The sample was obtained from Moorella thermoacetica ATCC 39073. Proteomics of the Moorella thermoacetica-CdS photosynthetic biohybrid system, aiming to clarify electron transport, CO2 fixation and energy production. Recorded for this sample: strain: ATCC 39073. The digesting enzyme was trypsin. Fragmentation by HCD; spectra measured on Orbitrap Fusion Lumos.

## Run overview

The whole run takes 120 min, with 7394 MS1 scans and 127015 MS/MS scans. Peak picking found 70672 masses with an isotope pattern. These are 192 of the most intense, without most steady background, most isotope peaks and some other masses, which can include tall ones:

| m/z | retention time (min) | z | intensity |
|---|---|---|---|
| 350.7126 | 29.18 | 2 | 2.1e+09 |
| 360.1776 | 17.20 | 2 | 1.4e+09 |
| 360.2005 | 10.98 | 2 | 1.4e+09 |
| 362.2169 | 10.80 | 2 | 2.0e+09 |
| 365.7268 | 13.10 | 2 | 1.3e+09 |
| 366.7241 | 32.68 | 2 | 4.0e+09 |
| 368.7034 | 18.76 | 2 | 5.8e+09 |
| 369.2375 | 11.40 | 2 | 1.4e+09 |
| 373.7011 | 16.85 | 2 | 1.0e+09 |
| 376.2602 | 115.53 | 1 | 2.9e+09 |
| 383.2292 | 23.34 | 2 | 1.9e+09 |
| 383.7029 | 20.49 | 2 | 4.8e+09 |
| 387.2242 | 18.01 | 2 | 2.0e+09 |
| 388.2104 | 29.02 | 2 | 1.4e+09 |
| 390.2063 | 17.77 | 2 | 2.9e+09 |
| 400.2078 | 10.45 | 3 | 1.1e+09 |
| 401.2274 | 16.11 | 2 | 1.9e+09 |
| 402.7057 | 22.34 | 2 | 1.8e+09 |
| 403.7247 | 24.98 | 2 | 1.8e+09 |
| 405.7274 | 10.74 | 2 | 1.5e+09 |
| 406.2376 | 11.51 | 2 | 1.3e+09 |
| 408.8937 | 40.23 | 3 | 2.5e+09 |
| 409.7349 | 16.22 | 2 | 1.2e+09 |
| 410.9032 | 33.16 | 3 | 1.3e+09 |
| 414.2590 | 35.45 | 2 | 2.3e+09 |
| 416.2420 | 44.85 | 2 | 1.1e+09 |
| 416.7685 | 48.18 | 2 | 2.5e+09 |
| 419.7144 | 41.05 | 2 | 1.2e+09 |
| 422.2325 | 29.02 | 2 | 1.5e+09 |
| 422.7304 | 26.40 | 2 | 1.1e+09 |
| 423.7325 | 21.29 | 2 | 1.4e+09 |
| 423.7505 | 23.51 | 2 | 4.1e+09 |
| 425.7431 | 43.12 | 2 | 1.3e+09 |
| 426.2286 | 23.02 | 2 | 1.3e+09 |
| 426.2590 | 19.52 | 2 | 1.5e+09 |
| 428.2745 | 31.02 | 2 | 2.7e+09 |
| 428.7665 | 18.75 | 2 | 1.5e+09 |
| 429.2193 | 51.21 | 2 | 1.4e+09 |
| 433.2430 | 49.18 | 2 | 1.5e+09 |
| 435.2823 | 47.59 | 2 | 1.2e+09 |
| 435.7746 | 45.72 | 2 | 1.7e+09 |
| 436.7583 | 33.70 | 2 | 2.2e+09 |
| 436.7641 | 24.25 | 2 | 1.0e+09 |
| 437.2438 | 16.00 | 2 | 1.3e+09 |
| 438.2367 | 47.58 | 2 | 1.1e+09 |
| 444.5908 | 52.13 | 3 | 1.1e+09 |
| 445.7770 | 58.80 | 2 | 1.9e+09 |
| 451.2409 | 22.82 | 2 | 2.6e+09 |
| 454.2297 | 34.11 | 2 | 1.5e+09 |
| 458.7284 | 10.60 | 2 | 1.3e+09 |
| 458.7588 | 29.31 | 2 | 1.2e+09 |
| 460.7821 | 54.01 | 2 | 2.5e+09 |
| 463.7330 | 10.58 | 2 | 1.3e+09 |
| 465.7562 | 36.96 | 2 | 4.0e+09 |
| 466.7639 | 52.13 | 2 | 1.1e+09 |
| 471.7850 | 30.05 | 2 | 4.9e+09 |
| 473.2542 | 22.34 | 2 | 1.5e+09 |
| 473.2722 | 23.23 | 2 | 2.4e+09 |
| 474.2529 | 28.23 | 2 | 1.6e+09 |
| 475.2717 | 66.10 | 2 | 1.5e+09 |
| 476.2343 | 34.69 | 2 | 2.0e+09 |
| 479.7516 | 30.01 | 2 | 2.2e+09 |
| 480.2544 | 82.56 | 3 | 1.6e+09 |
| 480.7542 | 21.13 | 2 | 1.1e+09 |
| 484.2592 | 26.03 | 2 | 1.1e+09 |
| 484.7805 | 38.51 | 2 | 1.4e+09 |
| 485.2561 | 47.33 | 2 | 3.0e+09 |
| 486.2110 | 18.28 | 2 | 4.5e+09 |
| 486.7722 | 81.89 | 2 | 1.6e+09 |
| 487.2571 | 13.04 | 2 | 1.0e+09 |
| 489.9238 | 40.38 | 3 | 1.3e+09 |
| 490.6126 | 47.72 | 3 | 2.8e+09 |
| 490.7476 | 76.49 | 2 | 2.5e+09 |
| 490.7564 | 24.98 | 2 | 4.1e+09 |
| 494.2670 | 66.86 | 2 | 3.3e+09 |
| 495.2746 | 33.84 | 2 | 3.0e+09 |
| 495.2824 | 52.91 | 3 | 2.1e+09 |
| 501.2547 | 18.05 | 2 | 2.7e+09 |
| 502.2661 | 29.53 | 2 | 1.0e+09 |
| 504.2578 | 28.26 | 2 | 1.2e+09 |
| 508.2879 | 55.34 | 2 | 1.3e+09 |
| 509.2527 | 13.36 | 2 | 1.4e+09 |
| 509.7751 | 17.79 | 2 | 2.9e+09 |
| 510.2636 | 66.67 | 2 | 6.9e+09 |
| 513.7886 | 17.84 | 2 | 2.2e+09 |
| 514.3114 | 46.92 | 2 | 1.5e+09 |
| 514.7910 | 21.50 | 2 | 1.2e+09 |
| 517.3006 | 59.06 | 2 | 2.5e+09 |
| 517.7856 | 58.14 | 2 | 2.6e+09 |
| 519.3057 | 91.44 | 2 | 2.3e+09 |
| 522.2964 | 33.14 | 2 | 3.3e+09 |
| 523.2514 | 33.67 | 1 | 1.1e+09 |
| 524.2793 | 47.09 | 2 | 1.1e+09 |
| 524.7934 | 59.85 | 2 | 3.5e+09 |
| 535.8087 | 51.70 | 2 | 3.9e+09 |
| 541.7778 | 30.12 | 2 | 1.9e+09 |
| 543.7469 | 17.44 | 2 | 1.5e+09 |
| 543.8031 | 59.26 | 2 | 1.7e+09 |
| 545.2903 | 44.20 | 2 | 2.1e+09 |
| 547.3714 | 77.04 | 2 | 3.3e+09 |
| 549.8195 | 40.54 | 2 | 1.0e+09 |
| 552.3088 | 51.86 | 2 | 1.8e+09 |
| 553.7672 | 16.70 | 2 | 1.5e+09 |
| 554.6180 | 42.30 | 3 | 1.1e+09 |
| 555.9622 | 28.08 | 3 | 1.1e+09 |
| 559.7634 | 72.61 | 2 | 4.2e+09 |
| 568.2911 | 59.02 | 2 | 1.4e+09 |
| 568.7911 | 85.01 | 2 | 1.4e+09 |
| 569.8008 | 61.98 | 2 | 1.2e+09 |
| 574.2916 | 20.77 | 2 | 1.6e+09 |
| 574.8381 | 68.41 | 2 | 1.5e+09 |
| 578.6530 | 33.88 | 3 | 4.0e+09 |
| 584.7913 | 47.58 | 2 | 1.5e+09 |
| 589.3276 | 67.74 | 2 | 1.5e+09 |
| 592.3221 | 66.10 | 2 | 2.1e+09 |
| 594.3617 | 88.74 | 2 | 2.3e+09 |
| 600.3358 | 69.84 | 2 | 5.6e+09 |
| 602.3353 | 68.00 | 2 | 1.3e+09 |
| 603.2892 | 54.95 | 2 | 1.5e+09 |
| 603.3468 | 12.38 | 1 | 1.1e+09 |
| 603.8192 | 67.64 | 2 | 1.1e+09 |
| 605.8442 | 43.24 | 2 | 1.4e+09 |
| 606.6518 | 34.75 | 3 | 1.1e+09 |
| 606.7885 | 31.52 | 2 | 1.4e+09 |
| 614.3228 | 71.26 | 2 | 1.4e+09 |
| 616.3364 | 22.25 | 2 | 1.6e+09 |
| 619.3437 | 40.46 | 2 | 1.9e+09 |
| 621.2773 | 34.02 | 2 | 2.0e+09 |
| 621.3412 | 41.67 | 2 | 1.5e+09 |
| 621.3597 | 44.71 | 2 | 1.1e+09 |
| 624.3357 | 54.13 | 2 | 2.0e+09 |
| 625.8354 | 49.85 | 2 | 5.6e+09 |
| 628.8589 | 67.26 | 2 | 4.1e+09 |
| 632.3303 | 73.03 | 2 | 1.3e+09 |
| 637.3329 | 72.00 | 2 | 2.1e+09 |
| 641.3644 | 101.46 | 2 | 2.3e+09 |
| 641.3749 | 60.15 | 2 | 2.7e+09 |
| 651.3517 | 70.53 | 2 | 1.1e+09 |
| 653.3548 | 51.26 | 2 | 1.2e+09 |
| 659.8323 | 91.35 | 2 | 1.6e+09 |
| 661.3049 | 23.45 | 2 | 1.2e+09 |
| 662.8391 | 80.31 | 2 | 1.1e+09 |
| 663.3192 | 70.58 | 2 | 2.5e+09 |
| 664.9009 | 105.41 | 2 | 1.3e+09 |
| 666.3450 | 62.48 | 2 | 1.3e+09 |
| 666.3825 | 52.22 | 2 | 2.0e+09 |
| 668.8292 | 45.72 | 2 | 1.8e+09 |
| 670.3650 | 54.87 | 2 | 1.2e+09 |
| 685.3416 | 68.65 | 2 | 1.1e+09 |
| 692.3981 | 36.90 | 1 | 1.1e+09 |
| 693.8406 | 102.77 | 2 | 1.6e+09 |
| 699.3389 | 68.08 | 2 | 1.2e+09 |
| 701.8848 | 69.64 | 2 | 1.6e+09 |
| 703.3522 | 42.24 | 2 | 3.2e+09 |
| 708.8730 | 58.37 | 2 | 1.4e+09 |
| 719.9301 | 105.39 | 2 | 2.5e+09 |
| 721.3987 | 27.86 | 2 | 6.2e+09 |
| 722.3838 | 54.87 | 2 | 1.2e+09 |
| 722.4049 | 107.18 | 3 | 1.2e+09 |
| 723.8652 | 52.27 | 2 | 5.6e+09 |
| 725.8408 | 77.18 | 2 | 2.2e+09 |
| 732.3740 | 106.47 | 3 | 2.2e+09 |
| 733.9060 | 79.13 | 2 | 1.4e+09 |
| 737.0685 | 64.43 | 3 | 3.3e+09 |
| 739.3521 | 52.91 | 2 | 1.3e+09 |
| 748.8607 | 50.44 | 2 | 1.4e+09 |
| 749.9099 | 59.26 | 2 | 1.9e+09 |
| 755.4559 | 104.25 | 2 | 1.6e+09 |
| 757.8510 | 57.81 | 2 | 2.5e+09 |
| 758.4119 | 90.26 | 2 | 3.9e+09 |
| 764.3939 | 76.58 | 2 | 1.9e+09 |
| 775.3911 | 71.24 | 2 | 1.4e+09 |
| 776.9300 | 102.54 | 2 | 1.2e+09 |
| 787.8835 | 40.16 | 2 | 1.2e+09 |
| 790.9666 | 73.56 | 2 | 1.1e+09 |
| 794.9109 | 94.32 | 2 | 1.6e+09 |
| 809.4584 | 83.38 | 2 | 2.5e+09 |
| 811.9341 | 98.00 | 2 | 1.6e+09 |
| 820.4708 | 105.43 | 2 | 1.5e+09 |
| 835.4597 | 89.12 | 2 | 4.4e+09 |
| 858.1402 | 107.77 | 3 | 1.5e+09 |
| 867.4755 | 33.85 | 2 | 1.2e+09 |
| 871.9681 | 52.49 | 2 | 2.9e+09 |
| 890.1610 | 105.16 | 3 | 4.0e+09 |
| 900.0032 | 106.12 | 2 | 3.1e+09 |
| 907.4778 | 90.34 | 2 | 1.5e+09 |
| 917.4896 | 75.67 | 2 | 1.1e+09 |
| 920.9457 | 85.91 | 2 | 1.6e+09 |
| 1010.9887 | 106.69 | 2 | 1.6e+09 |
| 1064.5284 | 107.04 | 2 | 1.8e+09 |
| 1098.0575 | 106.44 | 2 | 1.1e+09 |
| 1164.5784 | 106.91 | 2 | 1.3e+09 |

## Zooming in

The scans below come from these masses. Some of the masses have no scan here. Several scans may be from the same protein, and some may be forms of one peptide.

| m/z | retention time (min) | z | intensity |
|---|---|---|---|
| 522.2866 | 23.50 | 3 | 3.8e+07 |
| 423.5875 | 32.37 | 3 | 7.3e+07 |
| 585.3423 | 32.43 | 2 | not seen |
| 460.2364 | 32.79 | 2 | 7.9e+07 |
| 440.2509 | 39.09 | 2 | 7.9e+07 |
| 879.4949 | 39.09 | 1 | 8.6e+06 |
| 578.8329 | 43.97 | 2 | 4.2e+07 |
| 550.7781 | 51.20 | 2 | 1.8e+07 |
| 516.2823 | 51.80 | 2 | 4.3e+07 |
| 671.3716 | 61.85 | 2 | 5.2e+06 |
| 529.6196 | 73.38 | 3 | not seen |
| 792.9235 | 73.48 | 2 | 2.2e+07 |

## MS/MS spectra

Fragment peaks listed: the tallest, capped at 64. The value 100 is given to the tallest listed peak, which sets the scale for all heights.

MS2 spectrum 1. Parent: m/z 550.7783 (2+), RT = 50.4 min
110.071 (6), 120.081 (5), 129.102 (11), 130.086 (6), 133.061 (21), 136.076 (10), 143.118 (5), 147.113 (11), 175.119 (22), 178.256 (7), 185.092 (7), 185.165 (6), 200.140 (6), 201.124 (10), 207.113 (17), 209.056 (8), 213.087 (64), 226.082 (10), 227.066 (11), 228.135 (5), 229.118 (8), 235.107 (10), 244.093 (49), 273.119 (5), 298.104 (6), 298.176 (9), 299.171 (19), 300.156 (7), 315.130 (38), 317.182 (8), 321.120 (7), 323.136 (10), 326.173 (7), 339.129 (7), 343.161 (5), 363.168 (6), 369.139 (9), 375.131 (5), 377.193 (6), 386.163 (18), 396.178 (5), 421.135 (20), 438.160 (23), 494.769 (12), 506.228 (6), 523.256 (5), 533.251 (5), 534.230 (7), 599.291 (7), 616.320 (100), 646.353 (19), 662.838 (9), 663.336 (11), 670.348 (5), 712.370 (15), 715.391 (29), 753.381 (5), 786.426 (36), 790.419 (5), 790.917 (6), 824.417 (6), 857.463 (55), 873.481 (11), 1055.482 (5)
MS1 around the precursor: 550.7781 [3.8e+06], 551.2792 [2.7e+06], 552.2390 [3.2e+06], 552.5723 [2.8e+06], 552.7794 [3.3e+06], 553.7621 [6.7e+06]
What each peak is:
mz,ion
175.119,y1+ +R
616.320,y5+
715.391,y6+ +V
786.426,y7+ +A
857.463,y8+ +A
244.093,b2+ +DQ
315.130,b3+ +A
386.163,b4+ +A
599.291,y5-NH3+
226.082,b2-H2O+
227.066,b2-NH3+
298.104,b3-NH3+
369.139,b4-NH3+
185.092,internal-PS
Interpretation: DQAAVPSWAR
Reliability: firm, 99%
Protein: SLH domain-containing protein (Moth_0189, Q2RM15)

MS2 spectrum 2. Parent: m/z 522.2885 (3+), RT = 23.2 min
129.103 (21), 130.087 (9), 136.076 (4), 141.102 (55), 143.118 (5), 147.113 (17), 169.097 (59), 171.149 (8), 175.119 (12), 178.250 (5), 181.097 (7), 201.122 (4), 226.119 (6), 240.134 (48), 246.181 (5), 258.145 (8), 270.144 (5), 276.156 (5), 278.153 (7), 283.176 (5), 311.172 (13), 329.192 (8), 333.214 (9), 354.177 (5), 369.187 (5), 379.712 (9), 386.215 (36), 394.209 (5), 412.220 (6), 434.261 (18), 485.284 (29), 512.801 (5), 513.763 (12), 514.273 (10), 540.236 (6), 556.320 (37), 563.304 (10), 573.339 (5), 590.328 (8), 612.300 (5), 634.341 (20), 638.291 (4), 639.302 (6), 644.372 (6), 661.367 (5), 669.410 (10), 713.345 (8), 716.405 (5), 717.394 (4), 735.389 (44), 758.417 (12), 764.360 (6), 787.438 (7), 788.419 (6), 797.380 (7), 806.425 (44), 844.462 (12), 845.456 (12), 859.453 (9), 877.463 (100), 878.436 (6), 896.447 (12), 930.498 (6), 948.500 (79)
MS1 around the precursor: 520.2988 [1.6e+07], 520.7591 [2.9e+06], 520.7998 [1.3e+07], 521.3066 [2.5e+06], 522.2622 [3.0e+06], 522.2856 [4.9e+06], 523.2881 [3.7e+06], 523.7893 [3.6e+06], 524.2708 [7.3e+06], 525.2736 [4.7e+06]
What each peak is:
mz,ion
175.119,y1+ +R
329.192,y3+ +PG
386.215,y4+ +G
485.284,y5+ +V
556.320,y6+ +A
669.410,y7+ +I
258.145,b2+ +EK
797.380,b7+
896.447,b8+ +V
590.328,b11++ +IAV
369.187,y4-NH3+
240.134,b2-H2O+
169.097,b3-H2O++
878.436,b8-H2O+
311.172,internal-VGPG
354.177,internal-PQQ
Interpretation: EKPQQGEVIAVGPGR
Reliability: firm, 99%
Protein: Co-chaperonin GroES (groES, Q2RGL7)

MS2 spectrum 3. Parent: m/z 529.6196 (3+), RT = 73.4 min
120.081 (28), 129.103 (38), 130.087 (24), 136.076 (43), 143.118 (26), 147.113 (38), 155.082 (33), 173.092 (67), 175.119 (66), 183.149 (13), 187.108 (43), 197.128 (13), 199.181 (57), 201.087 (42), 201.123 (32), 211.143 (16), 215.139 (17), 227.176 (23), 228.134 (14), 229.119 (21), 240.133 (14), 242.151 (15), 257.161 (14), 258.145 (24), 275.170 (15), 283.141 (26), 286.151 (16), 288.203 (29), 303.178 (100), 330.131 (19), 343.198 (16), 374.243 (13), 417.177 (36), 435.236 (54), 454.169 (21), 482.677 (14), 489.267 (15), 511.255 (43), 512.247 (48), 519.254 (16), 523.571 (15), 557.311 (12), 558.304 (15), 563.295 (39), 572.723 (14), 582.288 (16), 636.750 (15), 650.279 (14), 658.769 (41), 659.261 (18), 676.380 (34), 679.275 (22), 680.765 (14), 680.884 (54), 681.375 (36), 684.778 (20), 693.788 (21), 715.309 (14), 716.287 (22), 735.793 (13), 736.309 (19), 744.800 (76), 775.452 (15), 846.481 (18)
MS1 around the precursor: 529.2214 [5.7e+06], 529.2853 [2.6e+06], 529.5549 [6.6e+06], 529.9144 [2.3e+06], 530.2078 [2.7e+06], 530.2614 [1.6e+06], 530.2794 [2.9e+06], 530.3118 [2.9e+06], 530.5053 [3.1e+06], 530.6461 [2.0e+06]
What each peak is:
mz,ion
175.119,y1+ +R
435.236,y3+ +PY
563.295,y4+ +Q
676.380,y5+ +L
775.452,y6+ +V
846.481,y7+ +A
229.119,b2+ +VE
511.255,b5+ +PGQ
201.123,a2+
283.141,internal-PGQ
582.288,internal-PGQVEA
136.076,Imm-Y
Interpretation: VEPGQVEAVLQPYR as its M+2 isotope
Reliability: firm, 99%
Protein: SLH domain-containing protein (Moth_0189, Q2RM15)

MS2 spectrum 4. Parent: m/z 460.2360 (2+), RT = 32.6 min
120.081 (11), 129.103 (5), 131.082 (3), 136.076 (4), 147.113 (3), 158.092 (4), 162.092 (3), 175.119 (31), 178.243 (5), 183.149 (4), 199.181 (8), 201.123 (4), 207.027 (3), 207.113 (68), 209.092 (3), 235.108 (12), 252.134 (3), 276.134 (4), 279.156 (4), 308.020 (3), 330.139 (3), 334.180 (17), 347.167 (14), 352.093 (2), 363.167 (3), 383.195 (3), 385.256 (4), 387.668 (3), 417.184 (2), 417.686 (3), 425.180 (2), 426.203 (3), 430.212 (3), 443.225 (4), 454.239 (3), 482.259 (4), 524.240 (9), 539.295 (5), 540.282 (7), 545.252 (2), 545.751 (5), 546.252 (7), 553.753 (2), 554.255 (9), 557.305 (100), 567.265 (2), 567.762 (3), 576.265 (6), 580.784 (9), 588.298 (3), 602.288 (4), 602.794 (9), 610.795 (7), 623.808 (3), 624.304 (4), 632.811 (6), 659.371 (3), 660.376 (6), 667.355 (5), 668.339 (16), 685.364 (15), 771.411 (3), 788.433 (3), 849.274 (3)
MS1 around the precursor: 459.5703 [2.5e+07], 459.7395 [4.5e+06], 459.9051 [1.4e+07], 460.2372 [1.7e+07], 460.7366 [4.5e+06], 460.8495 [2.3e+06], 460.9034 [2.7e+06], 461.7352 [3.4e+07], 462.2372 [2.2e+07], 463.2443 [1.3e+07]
What each peak is:
mz,ion
175.119,y1+ +R
347.167,y3+ +GD
557.305,y5+ +PL
279.156,y5++
685.364,y6+ +Q
235.108,b2+ +SF
363.167,b3+ +Q
158.092,y1-NH3+
330.139,y3-NH3+
443.225,y4-NH3+
539.295,y5-H2O+
540.282,y5-NH3+
667.355,y6-H2O+
668.339,y6-NH3+
334.180,y6-H2O++
207.113,a2+
276.134,internal-FQ
383.195,internal-PLGD
120.081,Imm-F
Interpretation: SFQPLGDR
Reliability: good, 95%
Protein: Co-chaperonin GroES (groES, Q2RGL7)

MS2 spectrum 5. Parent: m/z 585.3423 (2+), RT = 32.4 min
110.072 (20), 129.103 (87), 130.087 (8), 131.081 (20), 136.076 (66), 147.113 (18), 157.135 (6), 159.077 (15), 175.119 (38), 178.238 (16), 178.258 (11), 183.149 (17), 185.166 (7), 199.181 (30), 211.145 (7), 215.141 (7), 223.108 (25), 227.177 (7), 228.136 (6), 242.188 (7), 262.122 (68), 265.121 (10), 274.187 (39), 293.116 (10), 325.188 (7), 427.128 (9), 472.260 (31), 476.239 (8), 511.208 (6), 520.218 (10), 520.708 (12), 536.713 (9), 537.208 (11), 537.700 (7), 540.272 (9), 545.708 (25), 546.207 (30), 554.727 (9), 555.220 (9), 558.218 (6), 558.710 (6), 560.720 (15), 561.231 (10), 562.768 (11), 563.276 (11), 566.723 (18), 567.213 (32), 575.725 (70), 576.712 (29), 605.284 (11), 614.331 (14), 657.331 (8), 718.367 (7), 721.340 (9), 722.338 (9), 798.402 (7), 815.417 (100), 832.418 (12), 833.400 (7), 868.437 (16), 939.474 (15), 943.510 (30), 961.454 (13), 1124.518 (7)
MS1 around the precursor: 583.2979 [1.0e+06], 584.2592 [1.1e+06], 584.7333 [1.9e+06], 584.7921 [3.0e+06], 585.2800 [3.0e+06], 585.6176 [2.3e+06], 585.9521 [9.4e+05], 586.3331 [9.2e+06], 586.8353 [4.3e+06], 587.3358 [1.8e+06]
What each peak is:
mz,ion
147.113,y1+ +K
476.239,y4+ +AEE
605.284,y5+ +E
718.367,y6+ +L
815.417,y7+ +P
943.510,y8+ +K
472.260,y8++
227.177,b2+ +LI
129.103,y1-H2O+
130.087,y1-NH3+
798.402,y7-NH3+
199.181,a2+
540.272,internal-PLEAE
Interpretation: LIKPLEAEEK
Reliability: firm, 99%
Protein: Co-chaperonin GroES (groES, Q2RGL7)

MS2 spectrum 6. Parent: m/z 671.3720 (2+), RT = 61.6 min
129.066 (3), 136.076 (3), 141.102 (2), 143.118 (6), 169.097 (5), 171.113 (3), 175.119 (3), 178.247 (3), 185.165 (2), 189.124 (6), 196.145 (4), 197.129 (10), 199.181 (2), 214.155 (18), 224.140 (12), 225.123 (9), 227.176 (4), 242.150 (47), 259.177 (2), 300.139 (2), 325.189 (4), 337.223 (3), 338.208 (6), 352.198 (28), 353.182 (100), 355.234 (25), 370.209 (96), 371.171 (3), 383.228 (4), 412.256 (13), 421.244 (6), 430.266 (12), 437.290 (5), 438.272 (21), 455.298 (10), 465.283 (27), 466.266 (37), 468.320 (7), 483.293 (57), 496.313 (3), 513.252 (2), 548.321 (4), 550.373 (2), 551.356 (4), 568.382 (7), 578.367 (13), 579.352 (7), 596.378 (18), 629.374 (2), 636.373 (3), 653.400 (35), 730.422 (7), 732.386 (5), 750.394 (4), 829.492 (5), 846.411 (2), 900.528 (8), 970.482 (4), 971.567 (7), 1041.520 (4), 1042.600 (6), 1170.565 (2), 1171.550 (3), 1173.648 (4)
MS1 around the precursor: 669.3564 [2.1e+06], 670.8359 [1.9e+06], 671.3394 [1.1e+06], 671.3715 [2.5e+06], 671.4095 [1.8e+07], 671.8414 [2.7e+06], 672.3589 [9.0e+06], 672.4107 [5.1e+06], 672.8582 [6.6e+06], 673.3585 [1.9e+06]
What each peak is:
mz,ion
175.119,y1+ +R
629.374,y7+
730.422,y8+ +T
829.492,y9+ +V
900.528,y10+ +A
971.567,y11+ +A
1042.600,y12+ +A
1173.648,y13+ +M
169.097,b2+ +PA
300.139,b3+ +M
371.171,b4+ +A
513.252,b6+ +AA
141.102,a2+
Interpretation: PAMAAAVTAGIVGGR
Reliability: fair, 80%
Protein: SLH domain-containing protein (Moth_0189, Q2RM15), if the peptide is right

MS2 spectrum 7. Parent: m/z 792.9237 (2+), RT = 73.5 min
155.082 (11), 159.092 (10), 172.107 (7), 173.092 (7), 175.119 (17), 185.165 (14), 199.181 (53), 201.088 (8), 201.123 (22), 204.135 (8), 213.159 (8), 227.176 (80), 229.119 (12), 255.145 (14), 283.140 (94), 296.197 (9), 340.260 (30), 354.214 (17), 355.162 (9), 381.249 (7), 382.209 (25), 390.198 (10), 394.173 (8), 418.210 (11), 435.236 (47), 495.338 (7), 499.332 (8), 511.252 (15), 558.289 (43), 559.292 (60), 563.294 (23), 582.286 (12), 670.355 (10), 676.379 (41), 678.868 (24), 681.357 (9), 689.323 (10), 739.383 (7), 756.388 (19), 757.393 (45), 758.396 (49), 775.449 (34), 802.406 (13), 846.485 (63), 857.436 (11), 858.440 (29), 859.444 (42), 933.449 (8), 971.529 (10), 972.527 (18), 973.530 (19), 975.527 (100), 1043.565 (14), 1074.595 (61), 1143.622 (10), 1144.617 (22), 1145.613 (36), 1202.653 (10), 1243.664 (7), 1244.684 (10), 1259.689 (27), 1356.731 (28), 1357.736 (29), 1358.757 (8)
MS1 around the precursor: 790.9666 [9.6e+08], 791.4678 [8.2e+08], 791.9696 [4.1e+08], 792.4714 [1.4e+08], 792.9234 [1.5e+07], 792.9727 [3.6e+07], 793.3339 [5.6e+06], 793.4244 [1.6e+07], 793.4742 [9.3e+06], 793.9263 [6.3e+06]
What each peak is:
mz,ion
175.119,y1+ +R
435.236,y3+ +PY
563.294,y4+ +Q
676.379,y5+ +L
775.449,y6+ +V
846.485,y7+ +A
975.527,y8+ +E
1074.595,y9+ +V
1202.653,y10+ +Q
1356.731,y12+ +PG
678.868,y12++
229.119,b2+ +VE
511.252,b5+ +PGQ
418.210,y3-NH3+
670.355,y12-NH3++
201.123,a2+
283.140,internal-PGQ
382.209,internal-PGQV
582.286,internal-PGQVEA
1357.736,y12+ isotope
Interpretation: VEPGQVEAVLQPYR
Reliability: firm, 99%
Protein: SLH domain-containing protein (Moth_0189, Q2RM15)

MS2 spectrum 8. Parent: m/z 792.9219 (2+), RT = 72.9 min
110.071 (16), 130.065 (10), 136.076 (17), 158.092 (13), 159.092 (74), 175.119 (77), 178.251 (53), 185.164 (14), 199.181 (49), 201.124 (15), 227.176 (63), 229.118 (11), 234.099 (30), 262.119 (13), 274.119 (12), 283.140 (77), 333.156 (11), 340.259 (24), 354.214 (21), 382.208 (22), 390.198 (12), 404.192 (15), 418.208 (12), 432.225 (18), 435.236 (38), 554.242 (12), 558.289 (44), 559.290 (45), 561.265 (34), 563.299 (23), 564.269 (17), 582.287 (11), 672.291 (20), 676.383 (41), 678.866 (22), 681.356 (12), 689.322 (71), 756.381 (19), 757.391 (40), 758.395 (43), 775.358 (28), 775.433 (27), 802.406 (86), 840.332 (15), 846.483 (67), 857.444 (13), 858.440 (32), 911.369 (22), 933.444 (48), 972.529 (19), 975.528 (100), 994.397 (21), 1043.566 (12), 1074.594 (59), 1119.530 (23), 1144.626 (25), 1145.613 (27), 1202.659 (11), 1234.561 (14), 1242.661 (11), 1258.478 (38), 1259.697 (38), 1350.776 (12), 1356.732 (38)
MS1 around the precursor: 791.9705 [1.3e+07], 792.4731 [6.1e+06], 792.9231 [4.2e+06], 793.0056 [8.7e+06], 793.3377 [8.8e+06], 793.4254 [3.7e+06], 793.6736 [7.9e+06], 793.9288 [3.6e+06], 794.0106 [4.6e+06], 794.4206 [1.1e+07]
Same precursor as scan 7. Recurring here: scan 7's y5+, y6+, y7+, y8+, y9+, y10+, y12+ and y12++.
What each peak is:
mz,ion
175.119,y1+ +R
435.236,y3+ +PY
563.299,y4+ +Q
676.383,y5+ +L
775.433,y6+ +V
846.483,y7+ +A
975.528,y8+ +E
1074.594,y9+ +V
1202.659,y10+ +Q
1259.697,y11+ +G
1356.732,y12+ +P
678.866,y12++
229.118,b2+ +VE
158.092,y1-NH3+
418.208,y3-NH3+
1242.661,y11-NH3+
201.124,a2+
283.140,internal-PGQ
382.208,internal-PGQV
582.287,internal-PGQVEA
136.076,Imm-Y
Interpretation: VEPGQVEAVLQPYR
Reliability: firm, 99%
Protein: SLH domain-containing protein (Moth_0189, Q2RM15)
Likely co-fragmented peptide: MGEVHDGNATMDWMIQEQER, charge 3, m/z 793.00; its peaks: b5+ 554.242, y4+ 561.265, y5+ 689.322, y6+ 802.406, b8+ 840.332, b9+ 911.369, y7+ 933.444, y8+ 1119.530, y9+ 1234.561, b12+ 1258.478

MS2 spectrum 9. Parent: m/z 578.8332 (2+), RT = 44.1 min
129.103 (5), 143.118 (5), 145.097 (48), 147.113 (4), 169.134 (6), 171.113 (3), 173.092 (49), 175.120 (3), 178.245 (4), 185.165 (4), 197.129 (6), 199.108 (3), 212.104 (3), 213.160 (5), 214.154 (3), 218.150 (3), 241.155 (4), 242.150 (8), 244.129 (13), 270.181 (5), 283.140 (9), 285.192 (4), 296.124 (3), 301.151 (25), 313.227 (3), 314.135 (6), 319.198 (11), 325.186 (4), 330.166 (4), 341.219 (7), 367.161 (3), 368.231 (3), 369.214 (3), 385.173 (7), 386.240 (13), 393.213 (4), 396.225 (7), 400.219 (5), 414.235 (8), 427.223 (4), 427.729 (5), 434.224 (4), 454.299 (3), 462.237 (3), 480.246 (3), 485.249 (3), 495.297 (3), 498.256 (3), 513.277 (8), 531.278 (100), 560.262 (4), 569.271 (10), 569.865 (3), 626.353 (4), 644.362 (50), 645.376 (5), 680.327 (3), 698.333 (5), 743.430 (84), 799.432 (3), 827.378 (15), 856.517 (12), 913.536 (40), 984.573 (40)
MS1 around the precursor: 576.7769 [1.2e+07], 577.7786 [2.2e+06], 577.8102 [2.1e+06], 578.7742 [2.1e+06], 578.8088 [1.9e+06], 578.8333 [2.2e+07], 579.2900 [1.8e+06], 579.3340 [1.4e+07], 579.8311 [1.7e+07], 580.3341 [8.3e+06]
What each peak is:
mz,ion
147.113,y1+ +K
218.150,y2+ +A
319.198,y3+ +T
434.224,y4+ +D
531.278,y5+ +P
644.362,y6+ +L
743.430,y7+ +V
856.517,y8+ +I
913.536,y9+ +G
984.573,y10+ +A
173.092,b2+ +TA
244.129,b3+ +A
301.151,b4+ +G
414.235,b5+ +I
129.103,y1-H2O+
626.353,y6-H2O+
283.140,b4-H2O+
396.225,b5-H2O+
495.297,b6-H2O+
145.097,a2+
386.240,a5+
143.118,internal-GI-CO
171.113,internal-GI
185.165,internal-IV-CO
213.160,internal-IV
242.150,internal-AGI
270.181,internal-GIV
296.124,internal-PDT-H2O
314.135,internal-PDT
341.219,internal-AGIV
385.173,internal-PDTA
Interpretation: TAAGIVLPDTAK
Reliability: firm, 99%
Protein: Co-chaperonin GroES (groES, Q2RGL7)
Likely co-fragmented peptide: EPLASAEEPVD, charge 2, m/z 578.77; its peaks: y3+ 330.166, b5+ 498.256, b7+ 698.333, b8+ 827.378

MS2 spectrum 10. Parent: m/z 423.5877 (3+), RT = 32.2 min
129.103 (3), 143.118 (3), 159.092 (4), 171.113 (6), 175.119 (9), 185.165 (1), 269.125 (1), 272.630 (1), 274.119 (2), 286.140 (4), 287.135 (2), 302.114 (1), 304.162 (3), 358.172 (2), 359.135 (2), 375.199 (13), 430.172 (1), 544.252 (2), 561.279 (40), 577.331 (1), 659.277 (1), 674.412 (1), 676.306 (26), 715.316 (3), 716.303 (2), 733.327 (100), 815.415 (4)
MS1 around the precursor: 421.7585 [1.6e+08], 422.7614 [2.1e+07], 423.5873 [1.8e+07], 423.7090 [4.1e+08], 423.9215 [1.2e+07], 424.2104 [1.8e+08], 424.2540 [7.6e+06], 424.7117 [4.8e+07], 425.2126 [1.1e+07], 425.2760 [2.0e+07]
What each peak is:
mz,ion
815.415,y7+
129.103,y1-H2O+
185.165,a2+
Interpretation: VLIKPLEAEEK
Reliability: tentative, 60%
Protein: Co-chaperonin GroES (groES, Q2RGL7), if the peptide is right
Likely co-fragmented peptide: IGDWAER, charge 2, m/z 423.71; its peaks: b2+ 171.113, y1+ 175.119, b3+ 286.140, y2+ 304.162, y3+ 375.199, y4+ 561.279, y5+ 676.306, y6+ 733.327

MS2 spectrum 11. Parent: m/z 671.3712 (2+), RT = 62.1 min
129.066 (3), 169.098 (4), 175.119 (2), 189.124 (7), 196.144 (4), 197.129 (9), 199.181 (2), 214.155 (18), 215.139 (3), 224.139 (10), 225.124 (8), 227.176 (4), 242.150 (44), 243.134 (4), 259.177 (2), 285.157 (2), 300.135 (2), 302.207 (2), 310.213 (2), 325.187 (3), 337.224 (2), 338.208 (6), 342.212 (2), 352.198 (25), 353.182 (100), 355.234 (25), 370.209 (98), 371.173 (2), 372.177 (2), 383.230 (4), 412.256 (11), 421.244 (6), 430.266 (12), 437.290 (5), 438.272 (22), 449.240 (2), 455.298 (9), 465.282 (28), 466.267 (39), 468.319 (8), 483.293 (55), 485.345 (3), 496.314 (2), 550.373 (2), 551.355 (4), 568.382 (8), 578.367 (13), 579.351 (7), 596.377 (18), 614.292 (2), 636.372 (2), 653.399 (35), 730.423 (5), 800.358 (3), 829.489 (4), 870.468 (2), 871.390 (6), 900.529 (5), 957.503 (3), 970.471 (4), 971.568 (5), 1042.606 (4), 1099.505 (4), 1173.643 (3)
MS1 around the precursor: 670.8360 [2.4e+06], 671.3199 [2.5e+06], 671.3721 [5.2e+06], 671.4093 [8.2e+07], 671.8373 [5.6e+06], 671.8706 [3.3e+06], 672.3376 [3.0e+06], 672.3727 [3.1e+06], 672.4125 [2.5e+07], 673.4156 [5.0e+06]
What each peak is:
mz,ion
175.119,y1+ +R
730.423,y8+
829.489,y9+ +V
900.529,y10+ +A
971.568,y11+ +A
1042.606,y12+ +A
1173.643,y13+ +M
169.098,b2+ +PA
300.135,b3+ +M
371.173,b4+ +A
Interpretation: PAMAAAVTAGIVGGR
Reliability: tentative, 60%
Protein: SLH domain-containing protein (Moth_0189, Q2RM15), if the peptide is right

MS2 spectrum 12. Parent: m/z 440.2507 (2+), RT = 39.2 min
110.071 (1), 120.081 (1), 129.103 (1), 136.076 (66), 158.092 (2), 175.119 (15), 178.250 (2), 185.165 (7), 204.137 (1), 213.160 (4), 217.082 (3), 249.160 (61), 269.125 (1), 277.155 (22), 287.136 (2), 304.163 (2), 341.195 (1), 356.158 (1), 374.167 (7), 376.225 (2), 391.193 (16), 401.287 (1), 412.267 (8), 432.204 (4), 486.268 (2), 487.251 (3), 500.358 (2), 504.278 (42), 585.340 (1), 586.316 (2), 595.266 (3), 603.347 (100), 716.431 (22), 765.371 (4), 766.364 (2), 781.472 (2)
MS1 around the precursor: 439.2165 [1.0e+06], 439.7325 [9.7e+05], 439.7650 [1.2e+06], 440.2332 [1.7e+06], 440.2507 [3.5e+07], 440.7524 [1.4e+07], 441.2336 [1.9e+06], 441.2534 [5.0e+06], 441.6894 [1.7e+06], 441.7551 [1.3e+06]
What each peak is:
mz,ion
175.119,y1+ +R
304.163,y2+ +E
391.193,y3+ +S
504.278,y4+ +L
603.347,y5+ +V
716.431,y6+ +L
277.155,b2+ +YL
376.225,b3+ +V
158.092,y1-NH3+
287.136,y2-NH3+
374.167,y3-NH3+
486.268,y4-H2O+
487.251,y4-NH3+
585.340,y5-H2O+
586.316,y5-NH3+
249.160,a2+
185.165,internal-LV-CO
213.160,internal-LV
217.082,internal-SE
136.076,Imm-Y
Interpretation: YLVLSER
Reliability: firm, 99%
Protein: Co-chaperonin GroES (groES, Q2RGL7)

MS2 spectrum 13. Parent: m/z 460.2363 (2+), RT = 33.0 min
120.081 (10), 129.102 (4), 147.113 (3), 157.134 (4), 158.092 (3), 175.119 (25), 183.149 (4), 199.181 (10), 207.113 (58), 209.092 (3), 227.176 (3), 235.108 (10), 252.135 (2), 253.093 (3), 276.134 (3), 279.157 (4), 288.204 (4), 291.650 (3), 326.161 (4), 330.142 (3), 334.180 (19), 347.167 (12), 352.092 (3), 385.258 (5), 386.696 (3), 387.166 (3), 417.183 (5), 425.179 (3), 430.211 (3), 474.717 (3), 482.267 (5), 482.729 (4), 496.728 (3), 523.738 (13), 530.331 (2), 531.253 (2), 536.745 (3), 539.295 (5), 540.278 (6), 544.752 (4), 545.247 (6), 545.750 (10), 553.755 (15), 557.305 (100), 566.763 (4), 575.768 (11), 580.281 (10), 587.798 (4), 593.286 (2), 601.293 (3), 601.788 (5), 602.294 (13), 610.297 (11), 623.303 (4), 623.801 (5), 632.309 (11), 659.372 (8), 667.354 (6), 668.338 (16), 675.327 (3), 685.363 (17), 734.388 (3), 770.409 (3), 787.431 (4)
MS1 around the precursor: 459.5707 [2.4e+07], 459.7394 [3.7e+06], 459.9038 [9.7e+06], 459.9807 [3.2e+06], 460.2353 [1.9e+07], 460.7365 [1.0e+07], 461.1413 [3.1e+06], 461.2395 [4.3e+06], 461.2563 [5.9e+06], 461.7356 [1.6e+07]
Same precursor as scan 4 and at about the same time. Recurring here: that scan's b2+, y1+, y3+, y5+, y5++ and y6+.
What each peak is:
mz,ion
175.119,y1+ +R
347.167,y3+ +GD
557.305,y5+ +PL
279.157,y5++
685.363,y6+ +Q
235.108,b2+ +SF
158.092,y1-NH3+
330.142,y3-NH3+
539.295,y5-H2O+
540.278,y5-NH3+
667.354,y6-H2O+
668.338,y6-NH3+
334.180,y6-H2O++
207.113,a2+
276.134,internal-FQ
120.081,Imm-F
Interpretation: SFQPLGDR
Reliability: good, 95%
Protein: Co-chaperonin GroES (groES, Q2RGL7)

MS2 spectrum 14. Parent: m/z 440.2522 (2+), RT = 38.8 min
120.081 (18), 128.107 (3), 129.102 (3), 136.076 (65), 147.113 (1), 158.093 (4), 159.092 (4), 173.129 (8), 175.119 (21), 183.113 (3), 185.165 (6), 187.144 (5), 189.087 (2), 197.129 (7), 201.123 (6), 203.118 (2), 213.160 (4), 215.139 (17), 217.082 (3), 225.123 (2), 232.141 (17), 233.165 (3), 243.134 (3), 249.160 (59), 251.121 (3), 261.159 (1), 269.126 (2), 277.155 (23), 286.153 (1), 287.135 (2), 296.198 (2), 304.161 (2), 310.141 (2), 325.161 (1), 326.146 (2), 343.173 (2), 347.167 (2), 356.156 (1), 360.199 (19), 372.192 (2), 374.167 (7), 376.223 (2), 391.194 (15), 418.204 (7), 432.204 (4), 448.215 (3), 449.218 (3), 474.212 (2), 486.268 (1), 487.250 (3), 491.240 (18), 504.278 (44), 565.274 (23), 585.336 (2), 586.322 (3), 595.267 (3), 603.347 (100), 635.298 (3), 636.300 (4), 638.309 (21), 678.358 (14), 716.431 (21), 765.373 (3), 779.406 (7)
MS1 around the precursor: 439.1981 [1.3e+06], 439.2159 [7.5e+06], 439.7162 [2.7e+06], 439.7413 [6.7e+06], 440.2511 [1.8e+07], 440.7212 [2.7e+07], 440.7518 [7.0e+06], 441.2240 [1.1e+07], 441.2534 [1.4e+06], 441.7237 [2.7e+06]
Same precursor as scan 12 and at about the same time. Recurring here: that scan's b2+, b3+, y1+, y2+, y3+, y4+, y5+ and y6+.
What each peak is:
mz,ion
175.119,y1+ +R
304.161,y2+ +E
391.194,y3+ +S
504.278,y4+ +L
603.347,y5+ +V
716.431,y6+ +L
277.155,b2+ +YL
376.223,b3+ +V
158.093,y1-NH3+
286.153,y2-H2O+
287.135,y2-NH3+
374.167,y3-NH3+
486.268,y4-H2O+
487.250,y4-NH3+
585.336,y5-H2O+
586.322,y5-NH3+
249.160,a2+
185.165,internal-LV-CO
189.087,internal-SE-CO
213.160,internal-LV
217.082,internal-SE
136.076,Imm-Y
Interpretation: YLVLSER
Reliability: firm, 99%
Protein: Co-chaperonin GroES (groES, Q2RGL7)
Likely co-fragmented peptide: VTIFADGR, charge 2, m/z 439.74; its peaks: b2+ 201.123, y2+ 232.141, y3+ 347.167, y4+ 418.204, y5+ 565.274, y6+ 678.358, y7+ 779.406

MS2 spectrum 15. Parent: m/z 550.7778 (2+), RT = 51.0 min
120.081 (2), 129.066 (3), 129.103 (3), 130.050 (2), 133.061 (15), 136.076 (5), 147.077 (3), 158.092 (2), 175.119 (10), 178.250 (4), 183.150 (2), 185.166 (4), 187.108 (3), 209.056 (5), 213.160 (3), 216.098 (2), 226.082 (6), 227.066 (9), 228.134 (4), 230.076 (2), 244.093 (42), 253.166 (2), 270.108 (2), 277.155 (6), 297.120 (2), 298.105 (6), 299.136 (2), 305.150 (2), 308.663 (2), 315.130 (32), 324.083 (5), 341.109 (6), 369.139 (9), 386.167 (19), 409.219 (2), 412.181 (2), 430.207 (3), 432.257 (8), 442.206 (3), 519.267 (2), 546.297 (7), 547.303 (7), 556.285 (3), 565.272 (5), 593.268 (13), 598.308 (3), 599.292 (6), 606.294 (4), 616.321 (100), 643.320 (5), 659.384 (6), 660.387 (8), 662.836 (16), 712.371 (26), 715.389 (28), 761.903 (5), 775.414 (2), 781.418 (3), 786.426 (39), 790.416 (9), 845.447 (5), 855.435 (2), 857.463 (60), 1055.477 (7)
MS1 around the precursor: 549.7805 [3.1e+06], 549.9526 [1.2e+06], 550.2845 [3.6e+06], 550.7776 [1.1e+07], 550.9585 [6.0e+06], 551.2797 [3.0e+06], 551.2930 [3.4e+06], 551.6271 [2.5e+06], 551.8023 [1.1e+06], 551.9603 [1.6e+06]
Same precursor as scan 1. Recurring here: scan 1's b2+, b3+, b4+, y1+, y5+, y6+, y7+ and y8+.
What each peak is:
mz,ion
175.119,y1+ +R
519.267,y4+ +SWA
616.321,y5+ +P
308.663,y5++
715.389,y6+ +V
786.426,y7+ +A
857.463,y8+ +A
244.093,b2+ +DQ
315.130,b3+ +A
386.167,b4+ +A
158.092,y1-NH3+
598.308,y5-H2O+
599.292,y5-NH3+
226.082,b2-H2O+
227.066,b2-NH3+
297.120,b3-H2O+
298.105,b3-NH3+
369.139,b4-NH3+
216.098,a2+
442.206,internal-PSWA
Interpretation: DQAAVPSWAR
Reliability: firm, 99%
Protein: SLH domain-containing protein (Moth_0189, Q2RM15)

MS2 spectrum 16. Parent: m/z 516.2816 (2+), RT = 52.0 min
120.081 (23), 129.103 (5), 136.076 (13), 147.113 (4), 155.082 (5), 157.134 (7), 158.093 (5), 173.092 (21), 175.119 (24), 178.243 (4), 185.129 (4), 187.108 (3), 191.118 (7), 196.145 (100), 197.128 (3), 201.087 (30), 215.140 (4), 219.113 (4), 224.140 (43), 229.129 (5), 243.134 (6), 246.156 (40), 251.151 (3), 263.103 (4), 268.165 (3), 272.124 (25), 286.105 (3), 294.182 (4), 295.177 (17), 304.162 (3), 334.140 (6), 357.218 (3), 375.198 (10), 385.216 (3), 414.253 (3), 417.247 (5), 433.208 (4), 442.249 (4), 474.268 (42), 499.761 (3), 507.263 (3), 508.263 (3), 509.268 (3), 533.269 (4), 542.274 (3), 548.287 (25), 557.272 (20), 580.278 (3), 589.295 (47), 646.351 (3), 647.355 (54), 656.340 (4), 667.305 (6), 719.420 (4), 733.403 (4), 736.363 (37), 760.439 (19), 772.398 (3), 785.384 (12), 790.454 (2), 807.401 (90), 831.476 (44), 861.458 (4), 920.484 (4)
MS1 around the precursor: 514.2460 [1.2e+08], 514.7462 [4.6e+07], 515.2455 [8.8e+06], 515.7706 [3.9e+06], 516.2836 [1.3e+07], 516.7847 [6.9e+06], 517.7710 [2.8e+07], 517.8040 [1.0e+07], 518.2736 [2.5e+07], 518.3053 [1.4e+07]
What each peak is:
mz,ion
175.119,y1+ +R
304.162,y2+ +E
417.247,y3+ +L
548.287,y4+ +M
647.355,y5+ +V
760.439,y6+ +I
831.476,y7+ +A
201.087,b2+ +AE
272.124,b3+ +A
158.093,y1-NH3+
173.092,a2+
Interpretation: AEAIVMLER
Reliability: firm, 99%
Protein: SLH domain-containing protein (Moth_0189, Q2RM15)

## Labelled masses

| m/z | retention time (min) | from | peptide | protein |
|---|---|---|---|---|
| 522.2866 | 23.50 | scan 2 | EKPQQGEVIAVGPGR | groES |
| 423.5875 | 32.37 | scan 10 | VLIKPLEAEEK (uncertain) | groES, if the peptide is right |
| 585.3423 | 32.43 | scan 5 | LIKPLEAEEK | groES |
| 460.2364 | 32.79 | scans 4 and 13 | SFQPLGDR | groES |
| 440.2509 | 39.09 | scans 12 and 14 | YLVLSER | groES |
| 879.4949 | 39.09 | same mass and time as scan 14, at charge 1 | YLVLSER | groES |
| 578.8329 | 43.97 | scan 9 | TAAGIVLPDTAK | groES |
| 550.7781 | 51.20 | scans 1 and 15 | DQAAVPSWAR | SLH domain-containing protein (Q2RM15) |
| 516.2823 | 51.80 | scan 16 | AEAIVMLER | SLH domain-containing protein (Q2RM15) |
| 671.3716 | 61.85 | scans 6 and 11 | PAMAAAVTAGIVGGR (uncertain) | SLH domain-containing protein (Q2RM15), if the peptide is right |
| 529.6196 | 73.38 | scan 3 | VEPGQVEAVLQPYR as its M+2 isotope | SLH domain-containing protein (Q2RM15) |
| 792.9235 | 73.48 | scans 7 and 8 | VEPGQVEAVLQPYR | SLH domain-containing protein (Q2RM15) |

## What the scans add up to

- Scans 1, 3, 7, 8, 15 and 16: 3 peptides of SLH domain-containing protein (Moth_0189, Q2RM15). These scans cover residues 481-504 and 532-540 of its 548 residues. Scans 6 and 11 may belong here too.
- Scans 2, 4, 5, 9, 12, 13 and 14: 5 peptides of Co-chaperonin GroES (groES, Q2RGL7). These scans cover residues 2-9, 11-47 and 82-88 of its 95 residues. Scan 10 may belong here too.